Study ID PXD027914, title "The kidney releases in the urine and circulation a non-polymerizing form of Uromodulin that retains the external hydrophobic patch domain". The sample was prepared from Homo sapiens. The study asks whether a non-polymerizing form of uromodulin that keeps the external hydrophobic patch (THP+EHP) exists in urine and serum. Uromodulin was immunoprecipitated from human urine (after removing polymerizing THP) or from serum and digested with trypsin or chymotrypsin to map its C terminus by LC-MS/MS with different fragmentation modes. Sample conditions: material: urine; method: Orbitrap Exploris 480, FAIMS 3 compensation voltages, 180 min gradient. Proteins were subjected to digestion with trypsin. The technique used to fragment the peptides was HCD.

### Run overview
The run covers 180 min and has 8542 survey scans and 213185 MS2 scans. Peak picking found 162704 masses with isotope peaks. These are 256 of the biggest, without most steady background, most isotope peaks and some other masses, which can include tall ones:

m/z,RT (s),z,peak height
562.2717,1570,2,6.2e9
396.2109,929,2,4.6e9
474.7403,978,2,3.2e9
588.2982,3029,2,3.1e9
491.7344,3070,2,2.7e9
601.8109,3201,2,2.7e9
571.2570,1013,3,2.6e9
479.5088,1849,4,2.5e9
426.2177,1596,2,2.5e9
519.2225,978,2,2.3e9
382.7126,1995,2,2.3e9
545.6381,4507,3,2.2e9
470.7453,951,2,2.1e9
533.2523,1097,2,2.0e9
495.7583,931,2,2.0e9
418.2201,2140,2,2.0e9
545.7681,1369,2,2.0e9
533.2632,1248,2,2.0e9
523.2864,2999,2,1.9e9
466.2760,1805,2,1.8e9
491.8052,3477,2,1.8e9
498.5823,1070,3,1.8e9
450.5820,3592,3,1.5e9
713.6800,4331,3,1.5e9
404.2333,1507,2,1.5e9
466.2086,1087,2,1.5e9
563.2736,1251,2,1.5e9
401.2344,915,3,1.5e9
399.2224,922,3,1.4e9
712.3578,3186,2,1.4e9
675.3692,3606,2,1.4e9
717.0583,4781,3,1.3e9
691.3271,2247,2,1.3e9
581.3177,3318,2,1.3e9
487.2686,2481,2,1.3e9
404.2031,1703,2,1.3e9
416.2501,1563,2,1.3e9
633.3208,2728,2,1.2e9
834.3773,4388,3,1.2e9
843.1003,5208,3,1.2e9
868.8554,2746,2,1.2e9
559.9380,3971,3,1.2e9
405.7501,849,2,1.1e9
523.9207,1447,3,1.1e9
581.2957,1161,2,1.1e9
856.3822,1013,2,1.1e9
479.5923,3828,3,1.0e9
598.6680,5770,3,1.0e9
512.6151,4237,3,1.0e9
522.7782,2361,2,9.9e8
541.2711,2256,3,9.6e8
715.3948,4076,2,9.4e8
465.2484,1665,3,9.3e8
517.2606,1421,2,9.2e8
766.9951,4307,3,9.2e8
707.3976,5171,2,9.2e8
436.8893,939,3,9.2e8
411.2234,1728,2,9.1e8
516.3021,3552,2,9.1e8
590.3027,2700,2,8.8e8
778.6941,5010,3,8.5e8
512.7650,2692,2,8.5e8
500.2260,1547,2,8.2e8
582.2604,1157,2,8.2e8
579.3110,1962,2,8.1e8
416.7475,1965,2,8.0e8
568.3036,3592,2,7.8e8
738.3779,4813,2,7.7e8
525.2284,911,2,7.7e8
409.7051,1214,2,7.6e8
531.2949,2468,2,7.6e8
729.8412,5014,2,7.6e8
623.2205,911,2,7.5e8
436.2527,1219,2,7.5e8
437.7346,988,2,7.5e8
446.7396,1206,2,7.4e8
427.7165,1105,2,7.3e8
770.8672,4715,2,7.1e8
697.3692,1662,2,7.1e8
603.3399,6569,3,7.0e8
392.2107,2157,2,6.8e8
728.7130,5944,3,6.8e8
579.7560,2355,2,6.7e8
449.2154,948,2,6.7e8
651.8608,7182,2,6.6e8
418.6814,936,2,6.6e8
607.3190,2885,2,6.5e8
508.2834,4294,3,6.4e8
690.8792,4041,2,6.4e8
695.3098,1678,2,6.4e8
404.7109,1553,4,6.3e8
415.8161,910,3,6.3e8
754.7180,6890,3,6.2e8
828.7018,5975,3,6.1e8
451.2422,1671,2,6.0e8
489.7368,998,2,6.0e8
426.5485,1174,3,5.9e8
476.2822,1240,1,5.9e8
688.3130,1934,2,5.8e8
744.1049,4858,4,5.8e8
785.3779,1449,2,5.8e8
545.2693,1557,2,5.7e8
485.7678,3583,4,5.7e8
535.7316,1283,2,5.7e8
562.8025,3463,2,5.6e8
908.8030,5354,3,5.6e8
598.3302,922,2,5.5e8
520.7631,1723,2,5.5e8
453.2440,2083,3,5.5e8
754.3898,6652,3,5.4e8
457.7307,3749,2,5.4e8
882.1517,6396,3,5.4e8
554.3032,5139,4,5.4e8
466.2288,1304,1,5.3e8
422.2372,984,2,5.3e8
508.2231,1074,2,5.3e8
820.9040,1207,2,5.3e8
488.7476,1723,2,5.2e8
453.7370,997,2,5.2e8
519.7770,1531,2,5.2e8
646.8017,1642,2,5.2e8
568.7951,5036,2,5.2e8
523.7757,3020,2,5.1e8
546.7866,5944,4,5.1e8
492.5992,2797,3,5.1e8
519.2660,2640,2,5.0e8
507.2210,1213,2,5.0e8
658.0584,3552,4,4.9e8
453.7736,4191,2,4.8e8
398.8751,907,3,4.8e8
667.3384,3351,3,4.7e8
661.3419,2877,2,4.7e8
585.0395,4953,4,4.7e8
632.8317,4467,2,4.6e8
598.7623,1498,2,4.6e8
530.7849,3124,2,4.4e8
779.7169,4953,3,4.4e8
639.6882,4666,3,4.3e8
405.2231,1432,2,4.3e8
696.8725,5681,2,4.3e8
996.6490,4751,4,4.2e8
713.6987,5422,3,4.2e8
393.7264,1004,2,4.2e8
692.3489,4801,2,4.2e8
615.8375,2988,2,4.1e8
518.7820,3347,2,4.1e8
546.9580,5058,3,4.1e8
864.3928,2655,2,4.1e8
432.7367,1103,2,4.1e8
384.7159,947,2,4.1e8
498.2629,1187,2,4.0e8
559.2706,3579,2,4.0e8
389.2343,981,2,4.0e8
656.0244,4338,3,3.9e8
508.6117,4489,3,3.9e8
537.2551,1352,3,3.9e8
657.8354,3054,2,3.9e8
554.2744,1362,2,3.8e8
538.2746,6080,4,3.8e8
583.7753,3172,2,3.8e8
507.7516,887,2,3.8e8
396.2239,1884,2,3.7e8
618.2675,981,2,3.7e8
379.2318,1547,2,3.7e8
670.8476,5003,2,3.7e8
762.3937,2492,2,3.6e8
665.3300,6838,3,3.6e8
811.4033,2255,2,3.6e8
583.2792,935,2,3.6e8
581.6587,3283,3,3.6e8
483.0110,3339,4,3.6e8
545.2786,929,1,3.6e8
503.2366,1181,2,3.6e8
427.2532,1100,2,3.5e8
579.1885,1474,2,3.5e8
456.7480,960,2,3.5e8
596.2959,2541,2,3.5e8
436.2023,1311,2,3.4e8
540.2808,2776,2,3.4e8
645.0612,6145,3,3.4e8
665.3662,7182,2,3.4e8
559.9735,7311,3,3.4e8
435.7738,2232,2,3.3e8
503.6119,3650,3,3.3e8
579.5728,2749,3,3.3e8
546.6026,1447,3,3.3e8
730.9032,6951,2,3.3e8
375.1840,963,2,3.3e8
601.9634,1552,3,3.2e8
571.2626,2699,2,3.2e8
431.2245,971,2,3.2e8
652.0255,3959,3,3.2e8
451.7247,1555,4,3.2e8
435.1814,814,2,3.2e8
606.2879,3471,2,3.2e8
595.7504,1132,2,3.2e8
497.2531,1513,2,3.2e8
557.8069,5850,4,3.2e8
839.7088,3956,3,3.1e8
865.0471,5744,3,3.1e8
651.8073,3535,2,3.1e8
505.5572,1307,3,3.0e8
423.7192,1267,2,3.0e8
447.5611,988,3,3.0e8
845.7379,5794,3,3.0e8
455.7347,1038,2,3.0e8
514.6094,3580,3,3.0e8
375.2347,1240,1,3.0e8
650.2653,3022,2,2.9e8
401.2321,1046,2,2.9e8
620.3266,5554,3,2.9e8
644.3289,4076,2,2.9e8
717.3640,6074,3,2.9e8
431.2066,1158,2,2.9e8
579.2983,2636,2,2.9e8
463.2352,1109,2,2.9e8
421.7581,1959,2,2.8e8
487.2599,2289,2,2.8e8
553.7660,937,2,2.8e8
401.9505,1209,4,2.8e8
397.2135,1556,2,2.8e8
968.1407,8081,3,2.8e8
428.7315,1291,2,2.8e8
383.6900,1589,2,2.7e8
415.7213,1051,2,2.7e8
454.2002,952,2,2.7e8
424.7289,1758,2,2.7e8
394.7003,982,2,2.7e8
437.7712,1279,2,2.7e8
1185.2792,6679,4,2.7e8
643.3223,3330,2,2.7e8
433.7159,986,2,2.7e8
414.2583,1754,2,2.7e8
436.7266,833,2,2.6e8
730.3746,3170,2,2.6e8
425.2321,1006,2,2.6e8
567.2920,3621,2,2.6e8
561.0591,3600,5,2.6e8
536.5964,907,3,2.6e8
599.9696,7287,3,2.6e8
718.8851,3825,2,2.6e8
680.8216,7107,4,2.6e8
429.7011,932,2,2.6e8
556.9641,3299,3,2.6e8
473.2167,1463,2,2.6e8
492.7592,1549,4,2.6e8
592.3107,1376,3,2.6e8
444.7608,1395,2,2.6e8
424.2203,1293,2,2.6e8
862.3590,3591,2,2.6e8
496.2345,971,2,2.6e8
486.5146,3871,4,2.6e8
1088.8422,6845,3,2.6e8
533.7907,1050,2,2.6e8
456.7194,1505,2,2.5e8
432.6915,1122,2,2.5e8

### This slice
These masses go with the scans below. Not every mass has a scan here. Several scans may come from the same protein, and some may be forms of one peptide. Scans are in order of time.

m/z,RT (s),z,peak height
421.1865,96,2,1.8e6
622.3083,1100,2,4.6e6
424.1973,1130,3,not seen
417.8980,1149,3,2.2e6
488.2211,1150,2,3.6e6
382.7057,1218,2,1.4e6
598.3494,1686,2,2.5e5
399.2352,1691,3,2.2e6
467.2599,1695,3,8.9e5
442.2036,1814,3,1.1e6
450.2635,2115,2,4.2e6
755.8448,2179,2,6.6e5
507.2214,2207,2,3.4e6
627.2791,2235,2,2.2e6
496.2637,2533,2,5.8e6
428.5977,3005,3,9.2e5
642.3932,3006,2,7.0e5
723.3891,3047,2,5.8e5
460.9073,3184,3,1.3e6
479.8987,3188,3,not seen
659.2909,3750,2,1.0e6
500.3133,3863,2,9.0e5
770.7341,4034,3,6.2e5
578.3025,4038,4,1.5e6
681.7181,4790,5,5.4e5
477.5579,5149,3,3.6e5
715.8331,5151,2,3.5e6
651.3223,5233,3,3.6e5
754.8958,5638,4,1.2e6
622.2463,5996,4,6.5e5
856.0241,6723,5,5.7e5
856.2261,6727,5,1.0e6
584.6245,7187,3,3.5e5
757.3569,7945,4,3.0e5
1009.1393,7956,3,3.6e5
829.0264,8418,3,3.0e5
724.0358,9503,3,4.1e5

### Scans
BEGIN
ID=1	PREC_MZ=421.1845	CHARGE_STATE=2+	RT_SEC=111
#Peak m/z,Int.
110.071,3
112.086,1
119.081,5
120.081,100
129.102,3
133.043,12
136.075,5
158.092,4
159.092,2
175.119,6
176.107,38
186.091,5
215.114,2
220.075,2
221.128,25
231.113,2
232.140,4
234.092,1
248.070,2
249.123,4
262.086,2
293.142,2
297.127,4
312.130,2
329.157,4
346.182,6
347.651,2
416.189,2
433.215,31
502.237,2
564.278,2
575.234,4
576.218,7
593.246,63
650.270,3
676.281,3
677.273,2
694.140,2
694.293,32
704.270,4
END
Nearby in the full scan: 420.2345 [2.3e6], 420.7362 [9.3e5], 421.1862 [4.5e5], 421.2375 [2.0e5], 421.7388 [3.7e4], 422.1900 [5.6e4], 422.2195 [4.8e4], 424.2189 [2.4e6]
Best hit: FTC[Carbamidomethyl]SNGR
Confidence: confident, 99%
Protein: Low-density lipoprotein receptor-related protein 2 (LRP2, P98164)
Marked peaks: 112.086: immonium R-NH3 | 120.081: immonium F | 133.043: immonium C(cam) | 158.092: y1-NH3 | 175.119: y1 | 215.114: y2-NH3 | 220.075: int(C[Carbamidomethyl]S-CO) | 221.128: a2 | 231.113: b2-H2O | 232.140: y2 | 234.092: int(TC[Carbamidomethyl]-CO) | 248.070: int(C[Carbamidomethyl]S) | 249.123: b2 | 262.086: int(TC[Carbamidomethyl]) | 297.127: y5++ | 329.157: y3-NH3 | 346.182: y3 | 347.651: y6++ | 416.189: y4-NH3 | 433.215: y4 | 575.234: y5-H2O | 576.218: y5-NH3 | 593.246: y5 | 676.281: y6-H2O | 677.273: y6-NH3 | 694.293: y6

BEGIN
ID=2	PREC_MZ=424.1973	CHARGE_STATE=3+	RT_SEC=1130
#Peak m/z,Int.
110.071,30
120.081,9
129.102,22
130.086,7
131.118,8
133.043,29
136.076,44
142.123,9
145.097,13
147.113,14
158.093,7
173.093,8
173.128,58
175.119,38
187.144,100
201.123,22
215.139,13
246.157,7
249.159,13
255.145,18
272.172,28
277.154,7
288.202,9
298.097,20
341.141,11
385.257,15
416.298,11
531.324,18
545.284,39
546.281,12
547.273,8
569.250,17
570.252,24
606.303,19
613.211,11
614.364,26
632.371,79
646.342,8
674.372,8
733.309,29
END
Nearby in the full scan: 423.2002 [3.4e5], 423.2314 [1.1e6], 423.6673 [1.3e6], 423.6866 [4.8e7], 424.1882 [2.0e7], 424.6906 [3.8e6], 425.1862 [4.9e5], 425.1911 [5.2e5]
Best hit: C[Carbamidomethyl]HNSNIC[Carbamidomethyl]IPR
Confidence: confident, 99%
Protein: Low-density lipoprotein receptor-related protein 2 (LRP2, P98164)
Marked peaks: 110.071: immonium H | 133.043: a1 | 158.093: y1-NH3 | 175.119: y1 | 255.145: y2-NH3 | 272.172: y2 | 298.097: b2 | 385.257: y3 | 545.284: y4 | 613.211: b5

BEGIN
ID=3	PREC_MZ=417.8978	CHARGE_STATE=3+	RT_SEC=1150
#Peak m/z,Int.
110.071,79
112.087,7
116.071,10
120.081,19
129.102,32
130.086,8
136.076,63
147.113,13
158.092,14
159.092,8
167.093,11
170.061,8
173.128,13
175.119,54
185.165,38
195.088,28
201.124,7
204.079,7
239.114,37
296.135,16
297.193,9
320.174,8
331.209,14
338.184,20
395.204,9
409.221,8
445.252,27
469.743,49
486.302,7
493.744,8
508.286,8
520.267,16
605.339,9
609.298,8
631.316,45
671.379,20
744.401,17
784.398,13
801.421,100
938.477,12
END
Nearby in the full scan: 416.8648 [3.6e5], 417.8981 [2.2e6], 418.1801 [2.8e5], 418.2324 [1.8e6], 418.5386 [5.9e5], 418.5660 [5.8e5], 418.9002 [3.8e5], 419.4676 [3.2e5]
Best hit: IVTHGIGENGVR
Confidence: confident, 99%
Protein: Low-density lipoprotein receptor-related protein 2 (LRP2, P98164)
Marked peaks: 110.071: immonium H | 112.087: immonium R-NH3 | 158.092: y1-NH3 | 167.093: int(HG-CO) | 173.128: int(VT-CO) | 175.119: y1 | 185.165: a2 | 195.088: int(HG) | 201.124: int(VT) | 239.114: int(TH) | 296.135: int(THG) | 320.174: int(VTH-H2O) | 331.209: y3 | 338.184: int(VTH) | 395.204: int(VTHG) | 409.221: int(THGI) | 445.252: y4 | 469.743: y9++ | 508.286: b5 | 520.267: y10++ | 631.316: y6 | 744.401: y7 | 784.398: y8-NH3 | 801.421: y8 | 938.477: y9

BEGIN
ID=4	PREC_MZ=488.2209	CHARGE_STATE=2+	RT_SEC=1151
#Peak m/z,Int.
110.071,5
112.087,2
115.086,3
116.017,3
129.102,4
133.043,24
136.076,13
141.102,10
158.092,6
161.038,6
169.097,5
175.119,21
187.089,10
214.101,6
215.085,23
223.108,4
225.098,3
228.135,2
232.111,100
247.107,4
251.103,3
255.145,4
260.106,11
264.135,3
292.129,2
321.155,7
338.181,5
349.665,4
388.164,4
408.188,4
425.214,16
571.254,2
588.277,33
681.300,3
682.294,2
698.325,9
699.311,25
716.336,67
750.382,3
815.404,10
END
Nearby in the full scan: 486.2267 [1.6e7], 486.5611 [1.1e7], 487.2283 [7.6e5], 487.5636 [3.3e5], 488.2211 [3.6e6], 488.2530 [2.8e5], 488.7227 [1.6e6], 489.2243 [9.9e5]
Best hit: C[Carbamidomethyl]VQYSYR
Confidence: confident, 99%
Protein: Low-density lipoprotein receptor-related protein 2 (LRP2, P98164)
Marked peaks: 112.087: immonium R-NH3 | 133.043: a1 | 136.076: immonium Y | 158.092: y1-NH3 | 175.119: y1 | 223.108: int(YS-CO) | 228.135: int(VQ) | 232.111: a2 | 251.103: int(YS) | 260.106: b2 | 264.135: int(QY-CO) | 292.129: int(QY) | 321.155: y2-NH3 | 338.181: y2 | 349.665: y5-H2O++ | 388.164: b3 | 408.188: y3-NH3 | 425.214: y3 | 571.254: y4-NH3 | 588.277: y4 | 698.325: y5-H2O | 699.311: y5-NH3 | 716.336: y5 | 815.404: y6

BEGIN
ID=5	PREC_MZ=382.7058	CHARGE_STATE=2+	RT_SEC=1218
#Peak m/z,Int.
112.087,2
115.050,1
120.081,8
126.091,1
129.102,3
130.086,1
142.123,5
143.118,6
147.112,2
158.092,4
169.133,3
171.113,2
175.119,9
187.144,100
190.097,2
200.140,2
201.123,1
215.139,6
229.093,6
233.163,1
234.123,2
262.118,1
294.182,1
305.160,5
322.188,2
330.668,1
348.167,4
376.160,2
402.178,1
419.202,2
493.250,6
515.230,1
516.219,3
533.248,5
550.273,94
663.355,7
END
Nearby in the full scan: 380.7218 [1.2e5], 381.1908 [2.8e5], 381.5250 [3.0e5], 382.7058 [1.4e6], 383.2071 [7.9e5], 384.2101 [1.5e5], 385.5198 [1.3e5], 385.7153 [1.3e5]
Best hit: TLGGNFR
Confidence: confident, 99%
Protein: Low-density lipoprotein receptor-related protein 2 (LRP2, P98164)
Marked peaks: 112.087: immonium R-NH3 | 115.050: int(GG) | 120.081: immonium F | 143.118: int(LG-CO) | 158.092: y1-NH3 | 171.113: int(LG) | 175.119: y1 | 187.144: a2 | 215.139: b2 | 229.093: int(GGN) | 234.123: int(NF-CO) | 262.118: int(NF) | 305.160: y2-NH3 | 322.188: y2 | 376.160: int(GGNF) | 419.202: y3-NH3 | 493.250: y4 | 533.248: y5-NH3 | 550.273: y5 | 663.355: y6

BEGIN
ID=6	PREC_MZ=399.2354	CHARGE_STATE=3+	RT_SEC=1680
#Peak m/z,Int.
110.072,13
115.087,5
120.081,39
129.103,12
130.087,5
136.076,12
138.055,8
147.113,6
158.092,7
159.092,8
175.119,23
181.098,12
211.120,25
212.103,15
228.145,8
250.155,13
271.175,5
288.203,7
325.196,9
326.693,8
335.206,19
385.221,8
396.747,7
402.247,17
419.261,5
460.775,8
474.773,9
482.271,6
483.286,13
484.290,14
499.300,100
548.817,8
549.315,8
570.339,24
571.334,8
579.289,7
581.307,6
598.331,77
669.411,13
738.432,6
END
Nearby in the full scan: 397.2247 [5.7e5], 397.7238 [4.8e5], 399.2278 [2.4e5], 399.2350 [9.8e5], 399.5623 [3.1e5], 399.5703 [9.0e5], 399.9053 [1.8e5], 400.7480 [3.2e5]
Best hit: VLRDNVPNLR
Confidence: confident, 99%
Protein: Low-density lipoprotein receptor-related protein 2 (LRP2, P98164)
Marked peaks: 158.092: y1-NH3 | 175.119: y1 | 212.103: int(PN) | 250.155: y4++ | 271.175: y2-NH3 | 288.203: y2 | 385.221: y3-NH3 | 402.247: y3 | 482.271: y4-NH3 | 484.290: b4 | 499.300: y4 | 548.817: y9++ | 549.315: y9++ isotope | 570.339: a5 | 581.307: b5-NH3 | 598.331: b5

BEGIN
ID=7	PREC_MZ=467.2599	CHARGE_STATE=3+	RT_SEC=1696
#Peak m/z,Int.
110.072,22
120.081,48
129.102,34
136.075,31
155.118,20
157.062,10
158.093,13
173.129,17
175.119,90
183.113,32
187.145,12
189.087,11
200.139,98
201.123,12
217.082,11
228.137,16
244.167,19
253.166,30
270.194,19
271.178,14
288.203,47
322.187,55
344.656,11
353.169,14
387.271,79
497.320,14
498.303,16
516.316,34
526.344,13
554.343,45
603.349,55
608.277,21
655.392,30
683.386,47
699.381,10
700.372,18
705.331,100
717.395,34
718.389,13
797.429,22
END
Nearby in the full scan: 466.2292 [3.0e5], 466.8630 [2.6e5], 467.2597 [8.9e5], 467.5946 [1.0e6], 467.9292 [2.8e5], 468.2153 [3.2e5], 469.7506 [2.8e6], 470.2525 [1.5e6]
Best hit: IRINGENSEVIR
Confidence: confident, 99%
Protein: Low-density lipoprotein receptor-related protein 2 (LRP2, P98164)
Marked peaks: 158.093: y1-NH3 | 175.119: y1 | 189.087: int(SE-CO) | 200.139: int(IN-CO) | 217.082: int(SE) | 228.137: int(IN) | 253.166: b2-NH3 | 270.194: b2 | 271.178: y2-NH3 | 288.203: y2 | 387.271: y3 | 497.320: b4 | 498.303: y4-H2O | 516.316: y4 | 526.344: a5 | 554.343: b5 | 603.349: y5 | 655.392: a6 | 683.386: b6 | 699.381: y6-H2O | 700.372: y6-NH3 | 717.395: y6 | 797.429: b7

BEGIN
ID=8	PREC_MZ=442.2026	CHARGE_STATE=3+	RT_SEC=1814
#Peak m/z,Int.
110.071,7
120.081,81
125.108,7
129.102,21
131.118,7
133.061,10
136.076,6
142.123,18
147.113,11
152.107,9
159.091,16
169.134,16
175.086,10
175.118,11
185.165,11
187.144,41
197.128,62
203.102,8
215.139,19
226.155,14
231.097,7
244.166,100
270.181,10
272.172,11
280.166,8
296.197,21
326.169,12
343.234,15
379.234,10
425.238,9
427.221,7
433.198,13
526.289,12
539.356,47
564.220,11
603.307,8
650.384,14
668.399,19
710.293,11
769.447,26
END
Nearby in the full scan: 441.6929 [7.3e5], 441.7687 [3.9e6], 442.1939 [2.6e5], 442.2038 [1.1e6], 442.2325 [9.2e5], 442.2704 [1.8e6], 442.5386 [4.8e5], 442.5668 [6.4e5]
Best hit: no confident match

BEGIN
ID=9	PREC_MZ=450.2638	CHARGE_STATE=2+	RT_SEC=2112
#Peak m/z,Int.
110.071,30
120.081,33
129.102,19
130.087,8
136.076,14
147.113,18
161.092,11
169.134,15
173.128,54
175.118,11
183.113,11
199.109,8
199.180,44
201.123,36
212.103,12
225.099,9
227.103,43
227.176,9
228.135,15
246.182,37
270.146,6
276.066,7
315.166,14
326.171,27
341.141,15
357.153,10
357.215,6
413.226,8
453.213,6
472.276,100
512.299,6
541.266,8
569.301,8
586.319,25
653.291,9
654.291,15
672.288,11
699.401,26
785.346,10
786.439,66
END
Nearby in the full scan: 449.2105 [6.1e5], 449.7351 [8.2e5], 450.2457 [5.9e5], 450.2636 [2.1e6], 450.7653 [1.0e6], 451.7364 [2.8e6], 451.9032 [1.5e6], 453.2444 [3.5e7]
Best hit: ISLNPEVK
Confidence: confident, 99%
Protein: Low-density lipoprotein receptor-related protein 2 (LRP2, P98164)
Marked peaks: 129.102: y1-H2O | 130.087: y1-NH3 | 147.113: y1 | 173.128: a2 | 183.113: b2-H2O | 199.109: int(PE-CO) | 201.123: b2 | 212.103: int(NP) | 227.103: int(PE) | 228.135: int(LN) | 246.182: y2 | 315.166: int(SLN) | 326.171: int(PEV) | 357.215: y3-H2O | 472.276: y4 | 586.319: y5 | 699.401: y6 | 786.439: y7

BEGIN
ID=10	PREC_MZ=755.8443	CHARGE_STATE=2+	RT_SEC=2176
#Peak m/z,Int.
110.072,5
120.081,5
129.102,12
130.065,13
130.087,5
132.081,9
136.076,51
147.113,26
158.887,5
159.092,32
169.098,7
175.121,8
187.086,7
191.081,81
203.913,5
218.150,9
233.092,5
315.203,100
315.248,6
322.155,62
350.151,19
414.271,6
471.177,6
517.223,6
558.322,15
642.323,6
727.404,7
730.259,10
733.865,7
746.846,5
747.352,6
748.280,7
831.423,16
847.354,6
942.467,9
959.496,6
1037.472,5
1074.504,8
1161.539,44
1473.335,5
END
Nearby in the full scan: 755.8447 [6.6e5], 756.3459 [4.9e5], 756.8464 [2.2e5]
Best hit: YWSDQGTDSGVPAK
Confidence: confident, 99%
Protein: Low-density lipoprotein receptor-related protein 2 (LRP2, P98164)
Marked peaks: 129.102: y1-H2O | 130.087: y1-NH3 | 136.076: immonium Y | 147.113: y1 | 159.092: immonium W | 169.098: int(PA) | 218.150: y2 | 315.203: y3 | 322.155: a2 | 350.151: b2 | 414.271: y4 | 558.322: y6 | 746.846: precursor-H2O++ | 747.352: precursor-H2O++ isotope | 831.423: y9 | 942.467: y10-NH3 | 959.496: y10 | 1074.504: y11 | 1161.539: y12

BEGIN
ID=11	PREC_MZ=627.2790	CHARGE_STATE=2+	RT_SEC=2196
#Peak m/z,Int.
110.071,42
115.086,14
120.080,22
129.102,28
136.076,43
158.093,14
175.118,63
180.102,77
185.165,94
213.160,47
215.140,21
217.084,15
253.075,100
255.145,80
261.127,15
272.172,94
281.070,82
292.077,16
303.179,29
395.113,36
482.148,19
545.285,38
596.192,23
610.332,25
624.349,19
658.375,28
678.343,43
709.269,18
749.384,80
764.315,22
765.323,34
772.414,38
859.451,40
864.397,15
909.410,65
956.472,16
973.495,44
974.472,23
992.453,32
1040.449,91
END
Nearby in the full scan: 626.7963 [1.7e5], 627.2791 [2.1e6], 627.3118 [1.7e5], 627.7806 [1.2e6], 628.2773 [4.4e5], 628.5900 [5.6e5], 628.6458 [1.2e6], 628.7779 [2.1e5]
Compared with scan 2, the neutral mass is about 17.03 Da lighter. Recurring here: scan 2's y1, y2 and y4. Shifted by that mass: that scan's b2 to 281.070, b5 to 596.192.
Best hit: C[Pyro-carbamidomethyl]HNSNIC[Carbamidomethyl]IPR
Confidence: likely, 75%
Protein: Low-density lipoprotein receptor-related protein 2 (LRP2, P98164), if the peptide is right
Marked peaks: 110.071: immonium H | 158.093: y1-NH3 | 175.118: y1 | 253.075: a2 | 255.145: y2-NH3 | 272.172: y2 | 281.070: b2 | 395.113: b3 | 482.148: b4 | 545.285: y4 | 596.192: b5 | 658.375: y5 | 709.269: b6 | 772.414: y6 | 859.451: y7 | 956.472: y8-NH3 | 973.495: y8

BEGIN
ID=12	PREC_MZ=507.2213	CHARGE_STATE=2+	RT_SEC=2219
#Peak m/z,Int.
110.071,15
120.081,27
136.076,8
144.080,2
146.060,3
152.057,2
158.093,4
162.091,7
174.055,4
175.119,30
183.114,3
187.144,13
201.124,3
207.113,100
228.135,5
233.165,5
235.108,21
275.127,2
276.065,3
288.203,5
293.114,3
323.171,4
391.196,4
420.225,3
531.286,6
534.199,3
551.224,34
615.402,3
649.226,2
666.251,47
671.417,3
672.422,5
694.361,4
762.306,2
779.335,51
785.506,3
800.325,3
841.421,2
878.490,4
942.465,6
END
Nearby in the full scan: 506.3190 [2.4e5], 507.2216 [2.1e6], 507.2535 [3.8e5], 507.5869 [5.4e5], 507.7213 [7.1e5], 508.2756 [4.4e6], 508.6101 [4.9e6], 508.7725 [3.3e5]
Best hit: SFLDC[Carbamidomethyl]TN[Deamidated]R
Confidence: confident, 98%
Protein: Low-density lipoprotein receptor-related protein 2 (LRP2, P98164)
Marked peaks: 120.081: immonium F | 158.093: y1-NH3 | 175.119: y1 | 207.113: a2 | 235.108: b2 | 276.065: int(DC[Carbamidomethyl]) | 391.196: y3 | 534.199: y4-NH3 | 551.224: y4 | 649.226: y5-NH3 | 666.251: y5 | 762.306: y6-NH3 | 779.335: y6

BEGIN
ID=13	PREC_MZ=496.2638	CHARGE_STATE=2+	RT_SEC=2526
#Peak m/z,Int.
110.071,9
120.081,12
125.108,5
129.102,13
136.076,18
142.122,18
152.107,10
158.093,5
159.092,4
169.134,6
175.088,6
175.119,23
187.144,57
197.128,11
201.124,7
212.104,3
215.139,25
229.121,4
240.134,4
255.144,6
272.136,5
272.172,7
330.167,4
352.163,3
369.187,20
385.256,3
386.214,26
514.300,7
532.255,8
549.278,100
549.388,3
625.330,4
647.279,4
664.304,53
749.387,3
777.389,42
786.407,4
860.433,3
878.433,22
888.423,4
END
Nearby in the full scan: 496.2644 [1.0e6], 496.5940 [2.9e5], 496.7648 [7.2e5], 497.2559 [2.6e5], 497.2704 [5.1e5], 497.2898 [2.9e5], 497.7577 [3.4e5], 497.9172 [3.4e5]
Best hit: LTIDYPNR
Confidence: confident, 99%
Protein: Low-density lipoprotein receptor-related protein 2 (LRP2, P98164)
Marked peaks: 136.076: immonium Y | 158.093: y1-NH3 | 175.119: y1 | 187.144: a2 | 197.128: b2-H2O | 212.104: int(PN) | 215.139: b2 | 272.136: y2-NH3 | 330.167: int(TID) | 369.187: y3-NH3 | 386.214: y3 | 532.255: y4-NH3 | 549.278: y4 | 647.279: y5-NH3 | 664.304: y5 | 777.389: y6 | 860.433: y7-H2O | 878.433: y7

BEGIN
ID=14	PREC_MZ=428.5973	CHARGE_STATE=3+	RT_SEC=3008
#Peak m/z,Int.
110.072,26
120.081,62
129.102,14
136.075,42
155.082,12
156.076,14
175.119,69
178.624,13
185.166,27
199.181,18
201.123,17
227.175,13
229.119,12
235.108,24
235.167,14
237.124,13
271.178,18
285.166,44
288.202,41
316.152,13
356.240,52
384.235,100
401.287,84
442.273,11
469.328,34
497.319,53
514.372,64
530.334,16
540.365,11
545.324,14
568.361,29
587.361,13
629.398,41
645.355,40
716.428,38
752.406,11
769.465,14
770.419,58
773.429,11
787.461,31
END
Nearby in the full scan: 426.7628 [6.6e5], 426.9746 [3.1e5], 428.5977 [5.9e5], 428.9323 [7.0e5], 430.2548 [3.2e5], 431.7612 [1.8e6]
Best hit: RQVIASDLIIR
Confidence: confident, 99%
Protein: Low-density lipoprotein receptor-related protein 2 (LRP2, P98164)
Marked peaks: 175.119: y1 | 199.181: int(LI-CO) | 201.123: int(DL-CO) | 227.175: int(LI) | 229.119: int(DL) | 271.178: y2-NH3 | 285.166: b2 | 288.202: y2 | 316.152: int(SDL) | 356.240: a3 | 384.235: b3 | 401.287: y3 | 497.319: b4 | 514.372: y4 | 540.365: a5 | 568.361: b5 | 629.398: y5 | 716.428: y6 | 752.406: b7-H2O | 769.465: y7-H2O | 770.419: b7 | 787.461: y7

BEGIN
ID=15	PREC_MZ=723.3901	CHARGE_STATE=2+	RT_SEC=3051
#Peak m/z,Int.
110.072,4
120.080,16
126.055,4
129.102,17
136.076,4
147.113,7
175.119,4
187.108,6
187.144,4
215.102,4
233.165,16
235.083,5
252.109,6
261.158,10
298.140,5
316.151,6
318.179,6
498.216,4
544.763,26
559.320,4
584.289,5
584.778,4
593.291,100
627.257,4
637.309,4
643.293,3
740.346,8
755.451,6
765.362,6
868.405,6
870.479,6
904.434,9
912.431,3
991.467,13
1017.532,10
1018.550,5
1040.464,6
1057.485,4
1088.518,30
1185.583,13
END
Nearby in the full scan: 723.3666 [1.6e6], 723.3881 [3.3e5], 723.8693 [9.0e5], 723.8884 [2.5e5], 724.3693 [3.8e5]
Best hit: DVTIFDKQVQPR
Confidence: confident, 99%
Protein: Low-density lipoprotein receptor-related protein 2 (LRP2, P98164)
Marked peaks: 120.080: immonium F | 175.119: y1 | 187.108: a2 | 215.102: b2 | 298.140: b3-H2O | 316.151: b3 | 755.451: y6 | 870.479: y7 | 1017.532: y8

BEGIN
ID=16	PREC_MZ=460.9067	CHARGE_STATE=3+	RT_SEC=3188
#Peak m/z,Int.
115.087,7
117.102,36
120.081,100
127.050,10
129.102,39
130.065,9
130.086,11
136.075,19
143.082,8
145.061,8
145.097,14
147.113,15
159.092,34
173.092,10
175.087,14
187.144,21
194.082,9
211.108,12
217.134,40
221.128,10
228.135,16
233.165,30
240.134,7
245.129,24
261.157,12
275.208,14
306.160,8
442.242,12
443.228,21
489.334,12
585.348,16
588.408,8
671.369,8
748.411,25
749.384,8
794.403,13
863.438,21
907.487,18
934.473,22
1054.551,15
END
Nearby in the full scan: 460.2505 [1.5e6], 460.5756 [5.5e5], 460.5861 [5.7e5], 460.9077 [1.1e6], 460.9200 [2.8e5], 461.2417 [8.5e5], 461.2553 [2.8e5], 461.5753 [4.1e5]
Best hit: LFWADYGQRPK
Confidence: confident, 99%
Protein: Low-density lipoprotein receptor-related protein 2 (LRP2, P98164)
Marked peaks: 120.081: immonium F | 129.102: y1-H2O | 130.086: y1-NH3 | 136.075: immonium Y | 147.113: y1 | 159.092: immonium W | 233.165: a2 | 261.157: b2 | 585.348: y5 | 748.411: y6 | 863.438: y7 | 934.473: y8

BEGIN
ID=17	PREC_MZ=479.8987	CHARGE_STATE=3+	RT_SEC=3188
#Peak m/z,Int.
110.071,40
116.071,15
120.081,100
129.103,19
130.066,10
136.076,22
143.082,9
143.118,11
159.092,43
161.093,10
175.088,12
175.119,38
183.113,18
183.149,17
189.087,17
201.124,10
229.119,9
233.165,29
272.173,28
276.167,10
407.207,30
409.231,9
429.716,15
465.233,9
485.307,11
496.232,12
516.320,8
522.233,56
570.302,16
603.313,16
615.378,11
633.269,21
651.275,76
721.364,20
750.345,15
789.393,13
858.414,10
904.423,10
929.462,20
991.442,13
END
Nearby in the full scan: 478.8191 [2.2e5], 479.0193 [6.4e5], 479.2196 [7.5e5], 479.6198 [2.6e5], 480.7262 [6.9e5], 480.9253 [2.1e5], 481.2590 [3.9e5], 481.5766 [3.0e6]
Best hit: LFWSDWGHHPR
Confidence: confident, 99%
Protein: Low-density lipoprotein receptor-related protein 2 (LRP2, P98164)
Marked peaks: 110.071: immonium H | 120.081: immonium F | 159.092: immonium W | 175.119: y1 | 233.165: a2 | 272.173: y2 | 409.231: y3 | 496.232: y8++ | 603.313: y5 | 789.393: y6 | 904.423: y7 | 991.442: y8

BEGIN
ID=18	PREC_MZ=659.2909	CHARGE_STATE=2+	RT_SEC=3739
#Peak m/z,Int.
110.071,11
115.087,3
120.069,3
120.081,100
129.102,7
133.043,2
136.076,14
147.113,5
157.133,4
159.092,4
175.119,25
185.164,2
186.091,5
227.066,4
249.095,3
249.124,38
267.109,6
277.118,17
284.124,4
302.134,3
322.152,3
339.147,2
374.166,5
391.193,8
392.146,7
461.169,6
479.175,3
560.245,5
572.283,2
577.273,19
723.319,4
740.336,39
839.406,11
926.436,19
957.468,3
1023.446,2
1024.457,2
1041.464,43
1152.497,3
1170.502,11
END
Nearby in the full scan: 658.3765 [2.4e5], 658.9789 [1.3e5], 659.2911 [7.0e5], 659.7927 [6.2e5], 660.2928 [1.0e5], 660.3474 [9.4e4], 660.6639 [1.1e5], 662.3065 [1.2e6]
Best hit: FEDSVYWTDR
Confidence: confident, 99%
Protein: Low-density lipoprotein receptor-related protein 2 (LRP2, P98164)
Marked peaks: 120.081: immonium F | 136.076: immonium Y | 159.092: immonium W | 175.119: y1 | 249.124: a2 | 277.118: b2 | 284.124: int(DSV-H2O) | 302.134: int(DSV) | 374.166: y3-NH3 | 391.193: y3 | 392.146: b3 | 461.169: b4-H2O | 479.175: b4 | 577.273: y4 | 740.336: y5 | 839.406: y6 | 926.436: y7 | 1023.446: y8-H2O | 1024.457: y8-H2O isotope | 1041.464: y8 | 1152.497: y9-H2O | 1170.502: y9

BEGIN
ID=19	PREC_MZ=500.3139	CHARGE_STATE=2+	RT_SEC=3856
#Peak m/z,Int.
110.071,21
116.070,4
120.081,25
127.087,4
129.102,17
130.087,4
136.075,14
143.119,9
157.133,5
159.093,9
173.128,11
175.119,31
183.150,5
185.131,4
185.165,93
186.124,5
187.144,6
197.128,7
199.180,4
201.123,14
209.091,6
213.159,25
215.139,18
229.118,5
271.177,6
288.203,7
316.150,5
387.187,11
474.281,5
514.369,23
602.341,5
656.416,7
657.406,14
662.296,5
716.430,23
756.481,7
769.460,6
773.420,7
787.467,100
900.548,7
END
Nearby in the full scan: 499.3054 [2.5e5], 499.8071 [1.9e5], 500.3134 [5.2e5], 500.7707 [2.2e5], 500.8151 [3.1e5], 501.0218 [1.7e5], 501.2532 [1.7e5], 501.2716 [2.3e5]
Compared with scan 14, the neutral mass is about 284.16 Da lighter. Recurring here: scan 14's y1, y2, y4, y6 and y7. Shifted by that mass: that scan's b4 to 213.159 (b2 here).
Best hit: VIASDLIIR
Confidence: confident, 99%
Protein: Low-density lipoprotein receptor-related protein 2 (LRP2, P98164)
Marked peaks: 175.119: y1 | 185.165: a2 | 201.123: int(DL-CO) | 213.159: b2 | 229.118: int(DL) | 271.177: y2-NH3 | 288.203: y2 | 316.150: int(SDL) | 387.187: int(IASD) | 514.369: y4 | 716.430: y6 | 769.460: y7-H2O | 787.467: y7 | 900.548: y8

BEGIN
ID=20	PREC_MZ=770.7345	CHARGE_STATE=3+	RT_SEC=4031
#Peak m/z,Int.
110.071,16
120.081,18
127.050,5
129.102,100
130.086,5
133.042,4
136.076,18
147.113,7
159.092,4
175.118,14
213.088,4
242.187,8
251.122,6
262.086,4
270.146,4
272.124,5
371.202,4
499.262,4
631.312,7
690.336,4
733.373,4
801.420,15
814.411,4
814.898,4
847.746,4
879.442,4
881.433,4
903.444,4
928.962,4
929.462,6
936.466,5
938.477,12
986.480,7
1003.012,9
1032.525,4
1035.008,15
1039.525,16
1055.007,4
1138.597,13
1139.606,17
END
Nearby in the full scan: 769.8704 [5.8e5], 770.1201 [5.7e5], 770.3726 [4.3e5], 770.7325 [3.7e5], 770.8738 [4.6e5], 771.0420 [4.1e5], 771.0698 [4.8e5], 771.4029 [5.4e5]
Relative to scan 3, this peptide measures about 1058.51 Da heavier. Shared peaks include scan 3's y1, y6, y8 and y9.
Best hit: IKPDGSSLM[Oxidation]NIVTHGIGENGVR
Confidence: probable, 90%
Protein: Low-density lipoprotein receptor-related protein 2 (LRP2, P98164)
Marked peaks: 110.071: immonium H | 175.118: y1 | 242.187: b2 | 631.312: y6 | 690.336: y20+++ | 801.420: y8 | 928.962: y18++ | 929.462: y18++ isotope | 938.477: y9 | 986.480: y19++ | 1003.012: y20-CH4SO++ | 1035.008: y20++ | 1039.525: y10 | 1138.597: y11 | 1139.606: y11 isotope

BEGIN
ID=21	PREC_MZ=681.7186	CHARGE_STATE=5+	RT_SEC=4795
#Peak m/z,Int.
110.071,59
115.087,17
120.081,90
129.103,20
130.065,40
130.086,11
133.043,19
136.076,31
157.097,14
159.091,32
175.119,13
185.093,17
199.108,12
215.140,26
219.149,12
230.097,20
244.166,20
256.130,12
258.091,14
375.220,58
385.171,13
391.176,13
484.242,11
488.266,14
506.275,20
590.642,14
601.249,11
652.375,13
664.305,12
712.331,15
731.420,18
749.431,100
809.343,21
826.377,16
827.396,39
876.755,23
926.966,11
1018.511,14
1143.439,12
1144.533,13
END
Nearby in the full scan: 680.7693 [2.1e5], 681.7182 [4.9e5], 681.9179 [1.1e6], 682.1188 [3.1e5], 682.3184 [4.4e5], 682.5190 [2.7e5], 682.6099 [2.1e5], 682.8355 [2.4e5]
Best hit: SPAEVNNNPC[Carbamidomethyl]LENNGGC[Carbamidomethyl]SHLC[Carbamidomethyl]FALPGLHTPK
Confidence: probable, 90%
Protein: Low-density lipoprotein receptor-related protein 2 (LRP2, P98164)
Marked peaks: 110.071: immonium H | 120.081: immonium F | 129.103: y1-H2O | 130.086: y1-NH3 | 133.043: immonium C(cam) | 157.097: a2 | 185.093: b2 | 199.108: int(TP) | 230.097: int(PC[Carbamidomethyl]-CO) | 244.166: y2 | 256.130: b3 | 258.091: int(PC[Carbamidomethyl]) | 375.220: y7++ | 385.171: b4 | 484.242: b5 | 506.275: int(PGLHT) | 652.375: y6 | 712.331: b7 | 731.420: y7-H2O | 749.431: y7 | 809.343: b8-NH3 | 826.377: b8

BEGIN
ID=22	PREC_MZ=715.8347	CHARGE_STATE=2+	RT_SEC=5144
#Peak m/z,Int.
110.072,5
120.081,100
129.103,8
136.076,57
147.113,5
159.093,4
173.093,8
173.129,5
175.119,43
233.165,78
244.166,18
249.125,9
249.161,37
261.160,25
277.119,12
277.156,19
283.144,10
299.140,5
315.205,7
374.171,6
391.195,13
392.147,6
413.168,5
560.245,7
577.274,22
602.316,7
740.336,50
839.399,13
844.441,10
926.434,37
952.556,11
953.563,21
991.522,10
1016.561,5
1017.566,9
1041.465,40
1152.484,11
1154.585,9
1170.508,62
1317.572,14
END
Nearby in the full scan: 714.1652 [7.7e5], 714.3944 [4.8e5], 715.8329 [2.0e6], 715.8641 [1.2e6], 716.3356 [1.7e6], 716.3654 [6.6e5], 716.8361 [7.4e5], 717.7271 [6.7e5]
Against scan 18, this peptide measures about 113.09 Da heavier. Recurring here: scan 18's y1, y3, y4, y5, y6, y7, y8 and y9.
Best hit: LFEDSVYWTDR
Confidence: confident, 99%
Protein: Low-density lipoprotein receptor-related protein 2 (LRP2, P98164)
Marked peaks: 120.081: immonium F | 136.076: immonium Y | 159.093: immonium W | 175.119: y1 | 233.165: a2 | 249.125: int(FE-CO) | 261.160: b2 | 277.119: int(FE) | 374.171: y3-NH3 | 391.195: y3 | 392.147: int(FED) | 560.245: y4-NH3 | 577.274: y4 | 740.336: y5 | 839.399: y6 | 926.434: y7 | 1041.465: y8 | 1170.508: y9 | 1317.572: y10

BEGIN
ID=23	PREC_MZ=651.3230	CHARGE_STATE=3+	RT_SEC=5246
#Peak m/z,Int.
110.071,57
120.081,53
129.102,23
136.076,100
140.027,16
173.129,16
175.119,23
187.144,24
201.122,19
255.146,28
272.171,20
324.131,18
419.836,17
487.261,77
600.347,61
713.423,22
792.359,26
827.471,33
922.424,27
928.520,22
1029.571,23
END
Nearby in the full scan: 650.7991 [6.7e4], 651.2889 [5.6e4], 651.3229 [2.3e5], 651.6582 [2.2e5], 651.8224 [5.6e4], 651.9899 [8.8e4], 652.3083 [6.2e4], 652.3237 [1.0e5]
Best hit: YDGSGQIAMTTNLLSQPR
Confidence: confident, 99%
Protein: Low-density lipoprotein receptor-related protein 2 (LRP2, P98164)
Marked peaks: 136.076: immonium Y | 173.129: int(LS-CO) | 175.119: y1 | 201.122: int(LS) | 255.146: y2-NH3 | 272.171: y2 | 487.261: y4 | 600.347: y5 | 713.423: y6 | 792.359: b8 | 827.471: y7 | 928.520: y8 | 1029.571: y9

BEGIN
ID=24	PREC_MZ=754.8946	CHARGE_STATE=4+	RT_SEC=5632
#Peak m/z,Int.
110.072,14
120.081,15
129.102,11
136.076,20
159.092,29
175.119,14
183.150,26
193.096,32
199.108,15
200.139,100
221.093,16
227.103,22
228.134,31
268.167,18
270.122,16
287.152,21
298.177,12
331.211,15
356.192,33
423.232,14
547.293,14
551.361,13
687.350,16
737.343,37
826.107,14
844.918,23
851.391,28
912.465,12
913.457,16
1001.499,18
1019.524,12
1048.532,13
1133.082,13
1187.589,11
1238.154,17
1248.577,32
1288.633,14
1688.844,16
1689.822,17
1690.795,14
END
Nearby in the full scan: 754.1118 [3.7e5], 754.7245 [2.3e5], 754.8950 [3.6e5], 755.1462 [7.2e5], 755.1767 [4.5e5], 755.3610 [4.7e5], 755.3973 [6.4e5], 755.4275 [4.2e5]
Best hit: NIQWPLGIVAVHPSKQPNSVNPC[Carbamidomethyl]AFSR
Confidence: probable, 90%
Protein: Low-density lipoprotein receptor-related protein 2 (LRP2, P98164)
Marked peaks: 110.072: immonium H | 120.081: immonium F | 159.092: immonium W | 175.119: y1 | 200.139: a2 | 228.134: b2 | 268.167: int(PLG) | 356.192: b3 | 737.343: y6 | 844.918: y15++ | 851.391: y7 | 913.457: y16++ | 1133.082: y21++ | 1238.154: y23++ | 1248.577: y11 | 1688.844: y15

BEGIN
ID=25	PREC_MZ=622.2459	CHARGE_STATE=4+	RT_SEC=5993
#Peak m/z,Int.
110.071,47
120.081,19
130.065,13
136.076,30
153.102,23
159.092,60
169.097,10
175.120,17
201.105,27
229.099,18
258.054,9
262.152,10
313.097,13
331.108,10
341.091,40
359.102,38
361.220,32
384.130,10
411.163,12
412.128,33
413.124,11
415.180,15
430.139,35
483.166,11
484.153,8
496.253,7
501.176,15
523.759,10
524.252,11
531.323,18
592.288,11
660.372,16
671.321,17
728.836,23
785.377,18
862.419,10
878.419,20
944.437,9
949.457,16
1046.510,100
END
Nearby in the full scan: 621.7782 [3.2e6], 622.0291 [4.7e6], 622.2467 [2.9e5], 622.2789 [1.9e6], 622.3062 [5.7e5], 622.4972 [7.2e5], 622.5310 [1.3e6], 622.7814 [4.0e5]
Best hit: unknown

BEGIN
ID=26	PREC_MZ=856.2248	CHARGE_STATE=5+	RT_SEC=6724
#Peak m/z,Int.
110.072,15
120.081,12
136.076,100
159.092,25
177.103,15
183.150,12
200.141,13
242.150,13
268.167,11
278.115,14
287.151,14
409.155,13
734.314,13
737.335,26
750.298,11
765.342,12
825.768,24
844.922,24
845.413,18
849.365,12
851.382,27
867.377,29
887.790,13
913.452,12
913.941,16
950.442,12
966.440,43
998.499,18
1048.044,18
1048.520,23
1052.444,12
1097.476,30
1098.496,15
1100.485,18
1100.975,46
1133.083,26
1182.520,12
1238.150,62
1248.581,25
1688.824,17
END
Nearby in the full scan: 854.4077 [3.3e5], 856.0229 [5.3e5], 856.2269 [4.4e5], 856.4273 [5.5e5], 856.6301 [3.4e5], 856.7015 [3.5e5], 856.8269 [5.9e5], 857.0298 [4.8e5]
Best hit: WHGGN[Deamidated]QSVVMYNIQWPLGIVAVHPSKQPNSVNPC[Carbamidomethyl]AFSR selected as M+1
Confidence: probable, 85%
Protein: Low-density lipoprotein receptor-related protein 2 (LRP2, P98164)
Marked peaks: 110.072: immonium H | 120.081: immonium F | 136.076: immonium Y | 159.092: immonium W | 242.150: int(IQ) | 268.167: int(PLG) | 278.115: int(YN) | 409.155: int(MYN) | 737.335: y6 | 750.298: b7-H2O | 825.768: y23+++ | 844.922: y15++ | 849.365: b8-H2O | 851.382: y7 | 867.377: b8 | 887.790: y24+++ | 913.452: y16++ | 950.442: y8 | 966.440: b9 | 998.499: y18++ | 1048.044: y19++ | 1097.476: b10 | 1133.083: y21++ | 1238.150: y23++ | 1248.581: y11 | 1688.824: y15

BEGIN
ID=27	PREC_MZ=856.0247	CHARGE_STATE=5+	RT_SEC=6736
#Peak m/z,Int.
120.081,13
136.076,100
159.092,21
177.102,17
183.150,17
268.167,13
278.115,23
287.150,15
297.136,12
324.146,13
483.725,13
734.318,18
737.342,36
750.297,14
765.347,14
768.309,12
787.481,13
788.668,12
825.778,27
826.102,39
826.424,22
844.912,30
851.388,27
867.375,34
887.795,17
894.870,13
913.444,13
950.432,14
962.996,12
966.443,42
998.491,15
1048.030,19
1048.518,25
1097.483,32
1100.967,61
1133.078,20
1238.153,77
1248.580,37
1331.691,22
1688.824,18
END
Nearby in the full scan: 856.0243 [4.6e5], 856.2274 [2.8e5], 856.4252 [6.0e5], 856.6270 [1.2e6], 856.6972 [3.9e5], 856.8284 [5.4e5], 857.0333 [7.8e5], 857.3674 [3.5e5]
Compared with scan 24, the neutral mass is about 1259.54 Da heavier. Recurring here: that scan's y6, y7, y11, y15, y15++, y16++, y21++ and y23++.
Best hit: WHGGN[Deamidated]QSVVMYNIQWPLGIVAVHPSKQPNSVNPC[Carbamidomethyl]AFSR
Confidence: likely, 65%
Next best: WHGGNQ[Deamidated]SVVMYNIQWPLGIVAVHPSKQPNSVNPC[Carbamidomethyl]AFSR (unlikely, 20%)
Protein: Low-density lipoprotein receptor-related protein 2 (LRP2, P98164)
Marked peaks, assuming the first: 120.081: immonium F | 136.076: immonium Y | 159.092: immonium W | 268.167: int(PLG) | 278.115: int(YN) | 324.146: b2 | 483.725: b9++ | 737.342: y6 | 750.297: b7-H2O | 768.309: b7 | 825.778: y23+++ | 844.912: y15++ | 851.388: y7 | 867.375: b8 | 887.795: y24+++ | 913.444: y16++ | 966.443: b9 | 998.491: y18++ | 1048.030: y19++ | 1097.483: b10 | 1133.078: y21++ | 1238.153: y23++ | 1248.580: y11 | 1688.824: y15

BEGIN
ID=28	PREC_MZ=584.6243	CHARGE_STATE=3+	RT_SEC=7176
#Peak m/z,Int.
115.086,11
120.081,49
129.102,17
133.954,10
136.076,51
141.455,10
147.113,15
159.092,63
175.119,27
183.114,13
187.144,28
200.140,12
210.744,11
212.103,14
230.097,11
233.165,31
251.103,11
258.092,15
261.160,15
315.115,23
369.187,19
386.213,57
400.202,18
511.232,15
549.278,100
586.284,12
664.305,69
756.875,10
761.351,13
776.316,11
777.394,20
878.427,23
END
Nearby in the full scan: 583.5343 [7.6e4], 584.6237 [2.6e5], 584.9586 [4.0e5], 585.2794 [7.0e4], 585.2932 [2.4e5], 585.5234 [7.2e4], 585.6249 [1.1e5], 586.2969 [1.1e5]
Against scan 13, the neutral mass is about 760.34 Da heavier. Shared peaks include that scan's y1, y3, y4, y5, y6 and y7.
Best hit: IFWPC[Carbamidomethyl]GLTIDYPNR
Confidence: confident, 99%
Protein: Low-density lipoprotein receptor-related protein 2 (LRP2, P98164)
Marked peaks: 120.081: immonium F | 136.076: immonium Y | 159.092: immonium W | 175.119: y1 | 212.103: int(PN) | 230.097: int(PC[Carbamidomethyl]-CO) | 233.165: a2 | 258.092: int(PC[Carbamidomethyl]) | 261.160: b2 | 315.115: int(PC[Carbamidomethyl]G) | 369.187: y3-NH3 | 386.213: y3 | 549.278: y4 | 664.305: y5 | 761.351: b6 | 777.394: y6 | 878.427: y7

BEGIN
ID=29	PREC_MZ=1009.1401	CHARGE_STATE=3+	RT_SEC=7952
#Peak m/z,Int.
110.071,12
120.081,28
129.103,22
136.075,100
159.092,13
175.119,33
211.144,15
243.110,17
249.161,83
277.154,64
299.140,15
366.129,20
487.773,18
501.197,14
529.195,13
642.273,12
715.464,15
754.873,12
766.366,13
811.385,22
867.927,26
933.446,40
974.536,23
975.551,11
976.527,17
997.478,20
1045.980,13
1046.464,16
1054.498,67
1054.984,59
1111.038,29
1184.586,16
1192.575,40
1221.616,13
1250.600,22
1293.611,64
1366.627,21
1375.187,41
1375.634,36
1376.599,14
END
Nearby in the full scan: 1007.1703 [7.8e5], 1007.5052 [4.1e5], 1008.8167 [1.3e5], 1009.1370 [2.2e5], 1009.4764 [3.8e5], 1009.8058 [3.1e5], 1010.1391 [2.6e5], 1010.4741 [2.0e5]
Best hit: IYYSDYLNQMINSMAEDGSN[Deamidated]RTVIAR
Confidence: probable, 85%
Protein: Low-density lipoprotein receptor-related protein 2 (LRP2, P98164)
Marked peaks: 136.075: immonium Y | 175.119: y1 | 243.110: int(NQ) | 249.161: a2 | 277.154: b2 | 366.129: int(YSD) | 487.773: y9++ | 529.195: int(YYSD) | 642.273: b5 | 715.464: y6 | 811.385: y15++ | 867.927: y16++ | 933.446: y17++ | 974.536: y9 | 997.478: y18++ | 1045.980: y19-NH3++ | 1054.498: y19++ | 1111.038: y20++ | 1192.575: y21++ | 1293.611: y23++ | 1366.627: y24-NH3++

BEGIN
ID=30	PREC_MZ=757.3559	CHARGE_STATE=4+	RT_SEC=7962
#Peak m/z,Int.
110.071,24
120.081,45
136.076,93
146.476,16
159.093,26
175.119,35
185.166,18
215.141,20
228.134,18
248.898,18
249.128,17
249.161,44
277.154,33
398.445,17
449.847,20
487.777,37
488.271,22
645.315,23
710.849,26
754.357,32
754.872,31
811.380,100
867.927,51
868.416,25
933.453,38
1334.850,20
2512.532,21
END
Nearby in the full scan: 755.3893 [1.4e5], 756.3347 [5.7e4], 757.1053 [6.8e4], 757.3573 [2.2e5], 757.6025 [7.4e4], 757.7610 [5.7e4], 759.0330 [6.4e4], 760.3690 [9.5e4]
Best hit: IYYSDYLNQMINSMAEDGSN[Deamidated]RTVIAR selected as M+1
Confidence: probable, 90%
Protein: Low-density lipoprotein receptor-related protein 2 (LRP2, P98164)
Marked peaks: 136.076: immonium Y | 175.119: y1 | 228.134: int(LN) | 249.161: a2 | 277.154: b2 | 487.777: y9++ | 645.315: y12++ | 710.849: y13++ | 754.357: y14++ | 811.380: y15++ | 867.927: y16++ | 933.453: y17++

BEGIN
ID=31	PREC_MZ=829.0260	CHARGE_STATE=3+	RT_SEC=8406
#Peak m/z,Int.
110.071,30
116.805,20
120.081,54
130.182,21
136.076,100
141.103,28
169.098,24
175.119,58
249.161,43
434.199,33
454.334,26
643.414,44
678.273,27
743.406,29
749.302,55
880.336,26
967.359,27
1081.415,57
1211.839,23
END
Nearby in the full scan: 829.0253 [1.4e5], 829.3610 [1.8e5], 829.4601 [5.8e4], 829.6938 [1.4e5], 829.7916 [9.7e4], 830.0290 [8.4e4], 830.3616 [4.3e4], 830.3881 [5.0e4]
Best hit: IYYSDYLNQMINSMAEDGSN[Deamidated]R
Confidence: probable, 90%
Protein: Low-density lipoprotein receptor-related protein 2 (LRP2, P98164)
Marked peaks: 136.076: immonium Y | 175.119: y1 | 249.161: a2 | 434.199: y4 | 678.273: y6 | 749.302: y7 | 880.336: y8 | 1081.415: y10

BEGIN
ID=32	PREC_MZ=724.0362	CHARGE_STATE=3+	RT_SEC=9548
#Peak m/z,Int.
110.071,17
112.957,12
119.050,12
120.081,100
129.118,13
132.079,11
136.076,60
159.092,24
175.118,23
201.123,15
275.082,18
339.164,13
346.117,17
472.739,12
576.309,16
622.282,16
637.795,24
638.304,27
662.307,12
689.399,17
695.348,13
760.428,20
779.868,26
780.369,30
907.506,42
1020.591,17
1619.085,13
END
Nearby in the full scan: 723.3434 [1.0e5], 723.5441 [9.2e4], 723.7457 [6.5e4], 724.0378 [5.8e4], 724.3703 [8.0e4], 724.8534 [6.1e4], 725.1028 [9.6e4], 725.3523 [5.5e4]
Best hit: NC[Carbamidomethyl]AISTENFLIFALSNSLR
Confidence: probable, 90%
Protein: Low-density lipoprotein receptor-related protein 2 (LRP2, P98164)
Marked peaks: 120.081: immonium F | 175.118: y1 | 201.123: int(IS) | 275.082: b2 | 346.117: b3 | 576.309: y5 | 689.399: y6 | 760.428: y7 | 907.506: y8 | 1020.591: y9

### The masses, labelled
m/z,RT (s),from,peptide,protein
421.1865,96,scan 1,FTC[Carbamidomethyl]SNGR,LRP2
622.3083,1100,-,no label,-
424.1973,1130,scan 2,C[Carbamidomethyl]HNSNIC[Carbamidomethyl]IPR,LRP2
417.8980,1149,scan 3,IVTHGIGENGVR,LRP2
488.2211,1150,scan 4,C[Carbamidomethyl]VQYSYR,LRP2
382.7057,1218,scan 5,TLGGNFR,LRP2
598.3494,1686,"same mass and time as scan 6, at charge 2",VLRDNVPNLR,LRP2
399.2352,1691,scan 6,VLRDNVPNLR,LRP2
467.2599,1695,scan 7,IRINGENSEVIR,LRP2
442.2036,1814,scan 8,no label,-
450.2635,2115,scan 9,ISLNPEVK,LRP2
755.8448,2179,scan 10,YWSDQGTDSGVPAK,LRP2
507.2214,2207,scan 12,SFLDC[Carbamidomethyl]TN[Deamidated]R,LRP2
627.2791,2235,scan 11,C[Pyro-carbamidomethyl]HNSNIC[Carbamidomethyl]IPR (uncertain),"LRP2, if the peptide is right"
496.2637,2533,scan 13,LTIDYPNR,LRP2
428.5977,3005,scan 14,RQVIASDLIIR,LRP2
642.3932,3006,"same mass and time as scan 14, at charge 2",RQVIASDLIIR,LRP2
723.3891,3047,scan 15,DVTIFDKQVQPR,LRP2
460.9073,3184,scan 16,LFWADYGQRPK,LRP2
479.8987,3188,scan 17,LFWSDWGHHPR,LRP2
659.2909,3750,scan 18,FEDSVYWTDR,LRP2
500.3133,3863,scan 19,VIASDLIIR,LRP2
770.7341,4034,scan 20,IKPDGSSLM[Oxidation]NIVTHGIGENGVR,LRP2
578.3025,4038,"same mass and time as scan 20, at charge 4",IKPDGSSLM[Oxidation]NIVTHGIGENGVR,LRP2
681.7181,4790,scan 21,SPAEVNNNPC[Carbamidomethyl]LENNGGC[Carbamidomethyl]SHLC[Carbamidomethyl]FALPGLHTPK,LRP2
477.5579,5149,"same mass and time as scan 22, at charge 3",LFEDSVYWTDR,LRP2
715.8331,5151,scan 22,LFEDSVYWTDR,LRP2
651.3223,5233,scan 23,YDGSGQIAMTTNLLSQPR,LRP2
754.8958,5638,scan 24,NIQWPLGIVAVHPSKQPNSVNPC[Carbamidomethyl]AFSR,LRP2
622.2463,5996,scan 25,no label,-
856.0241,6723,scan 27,WHGGN[Deamidated]QSVVMYNIQWPLGIVAVHPSKQPNSVNPC[Carbamidomethyl]AFSR (site uncertain),LRP2
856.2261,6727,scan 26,WHGGN[Deamidated]QSVVMYNIQWPLGIVAVHPSKQPNSVNPC[Carbamidomethyl]AFSR selected as M+1,LRP2
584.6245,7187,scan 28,IFWPC[Carbamidomethyl]GLTIDYPNR,LRP2
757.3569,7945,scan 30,IYYSDYLNQMINSMAEDGSN[Deamidated]RTVIAR selected as M+1,LRP2
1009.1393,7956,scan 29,IYYSDYLNQMINSMAEDGSN[Deamidated]RTVIAR,LRP2
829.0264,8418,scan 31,IYYSDYLNQMINSMAEDGSN[Deamidated]R,LRP2
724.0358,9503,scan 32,NC[Carbamidomethyl]AISTENFLIFALSNSLR,LRP2

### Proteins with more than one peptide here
- Scans 1, 2, 3, 4, 5, 6, 7, 9, 10, 12, 13, 14, 15, 16, 17, 18, 19, 20, 21, 22, 23, 24, 26, 27, 28, 29, 30, 31 and 32: 27 peptides of Low-density lipoprotein receptor-related protein 2 (LRP2, P98164). These scans cover residues 1568-1578, 1597-1610, 1633-1643, 1650-1660, 1671-1708, 1759-1766, 1886-1899, 1996-2005, 2127-2148, 2204-2214, 2218-2225, 2261-2272, 2325-2367, 2381-2399, 2480-2505, 2536-2542, 2621-2638, 2705-2711, 2753-2759 and 2829-2838 of its 4655 residues. Scan 11 may belong here too.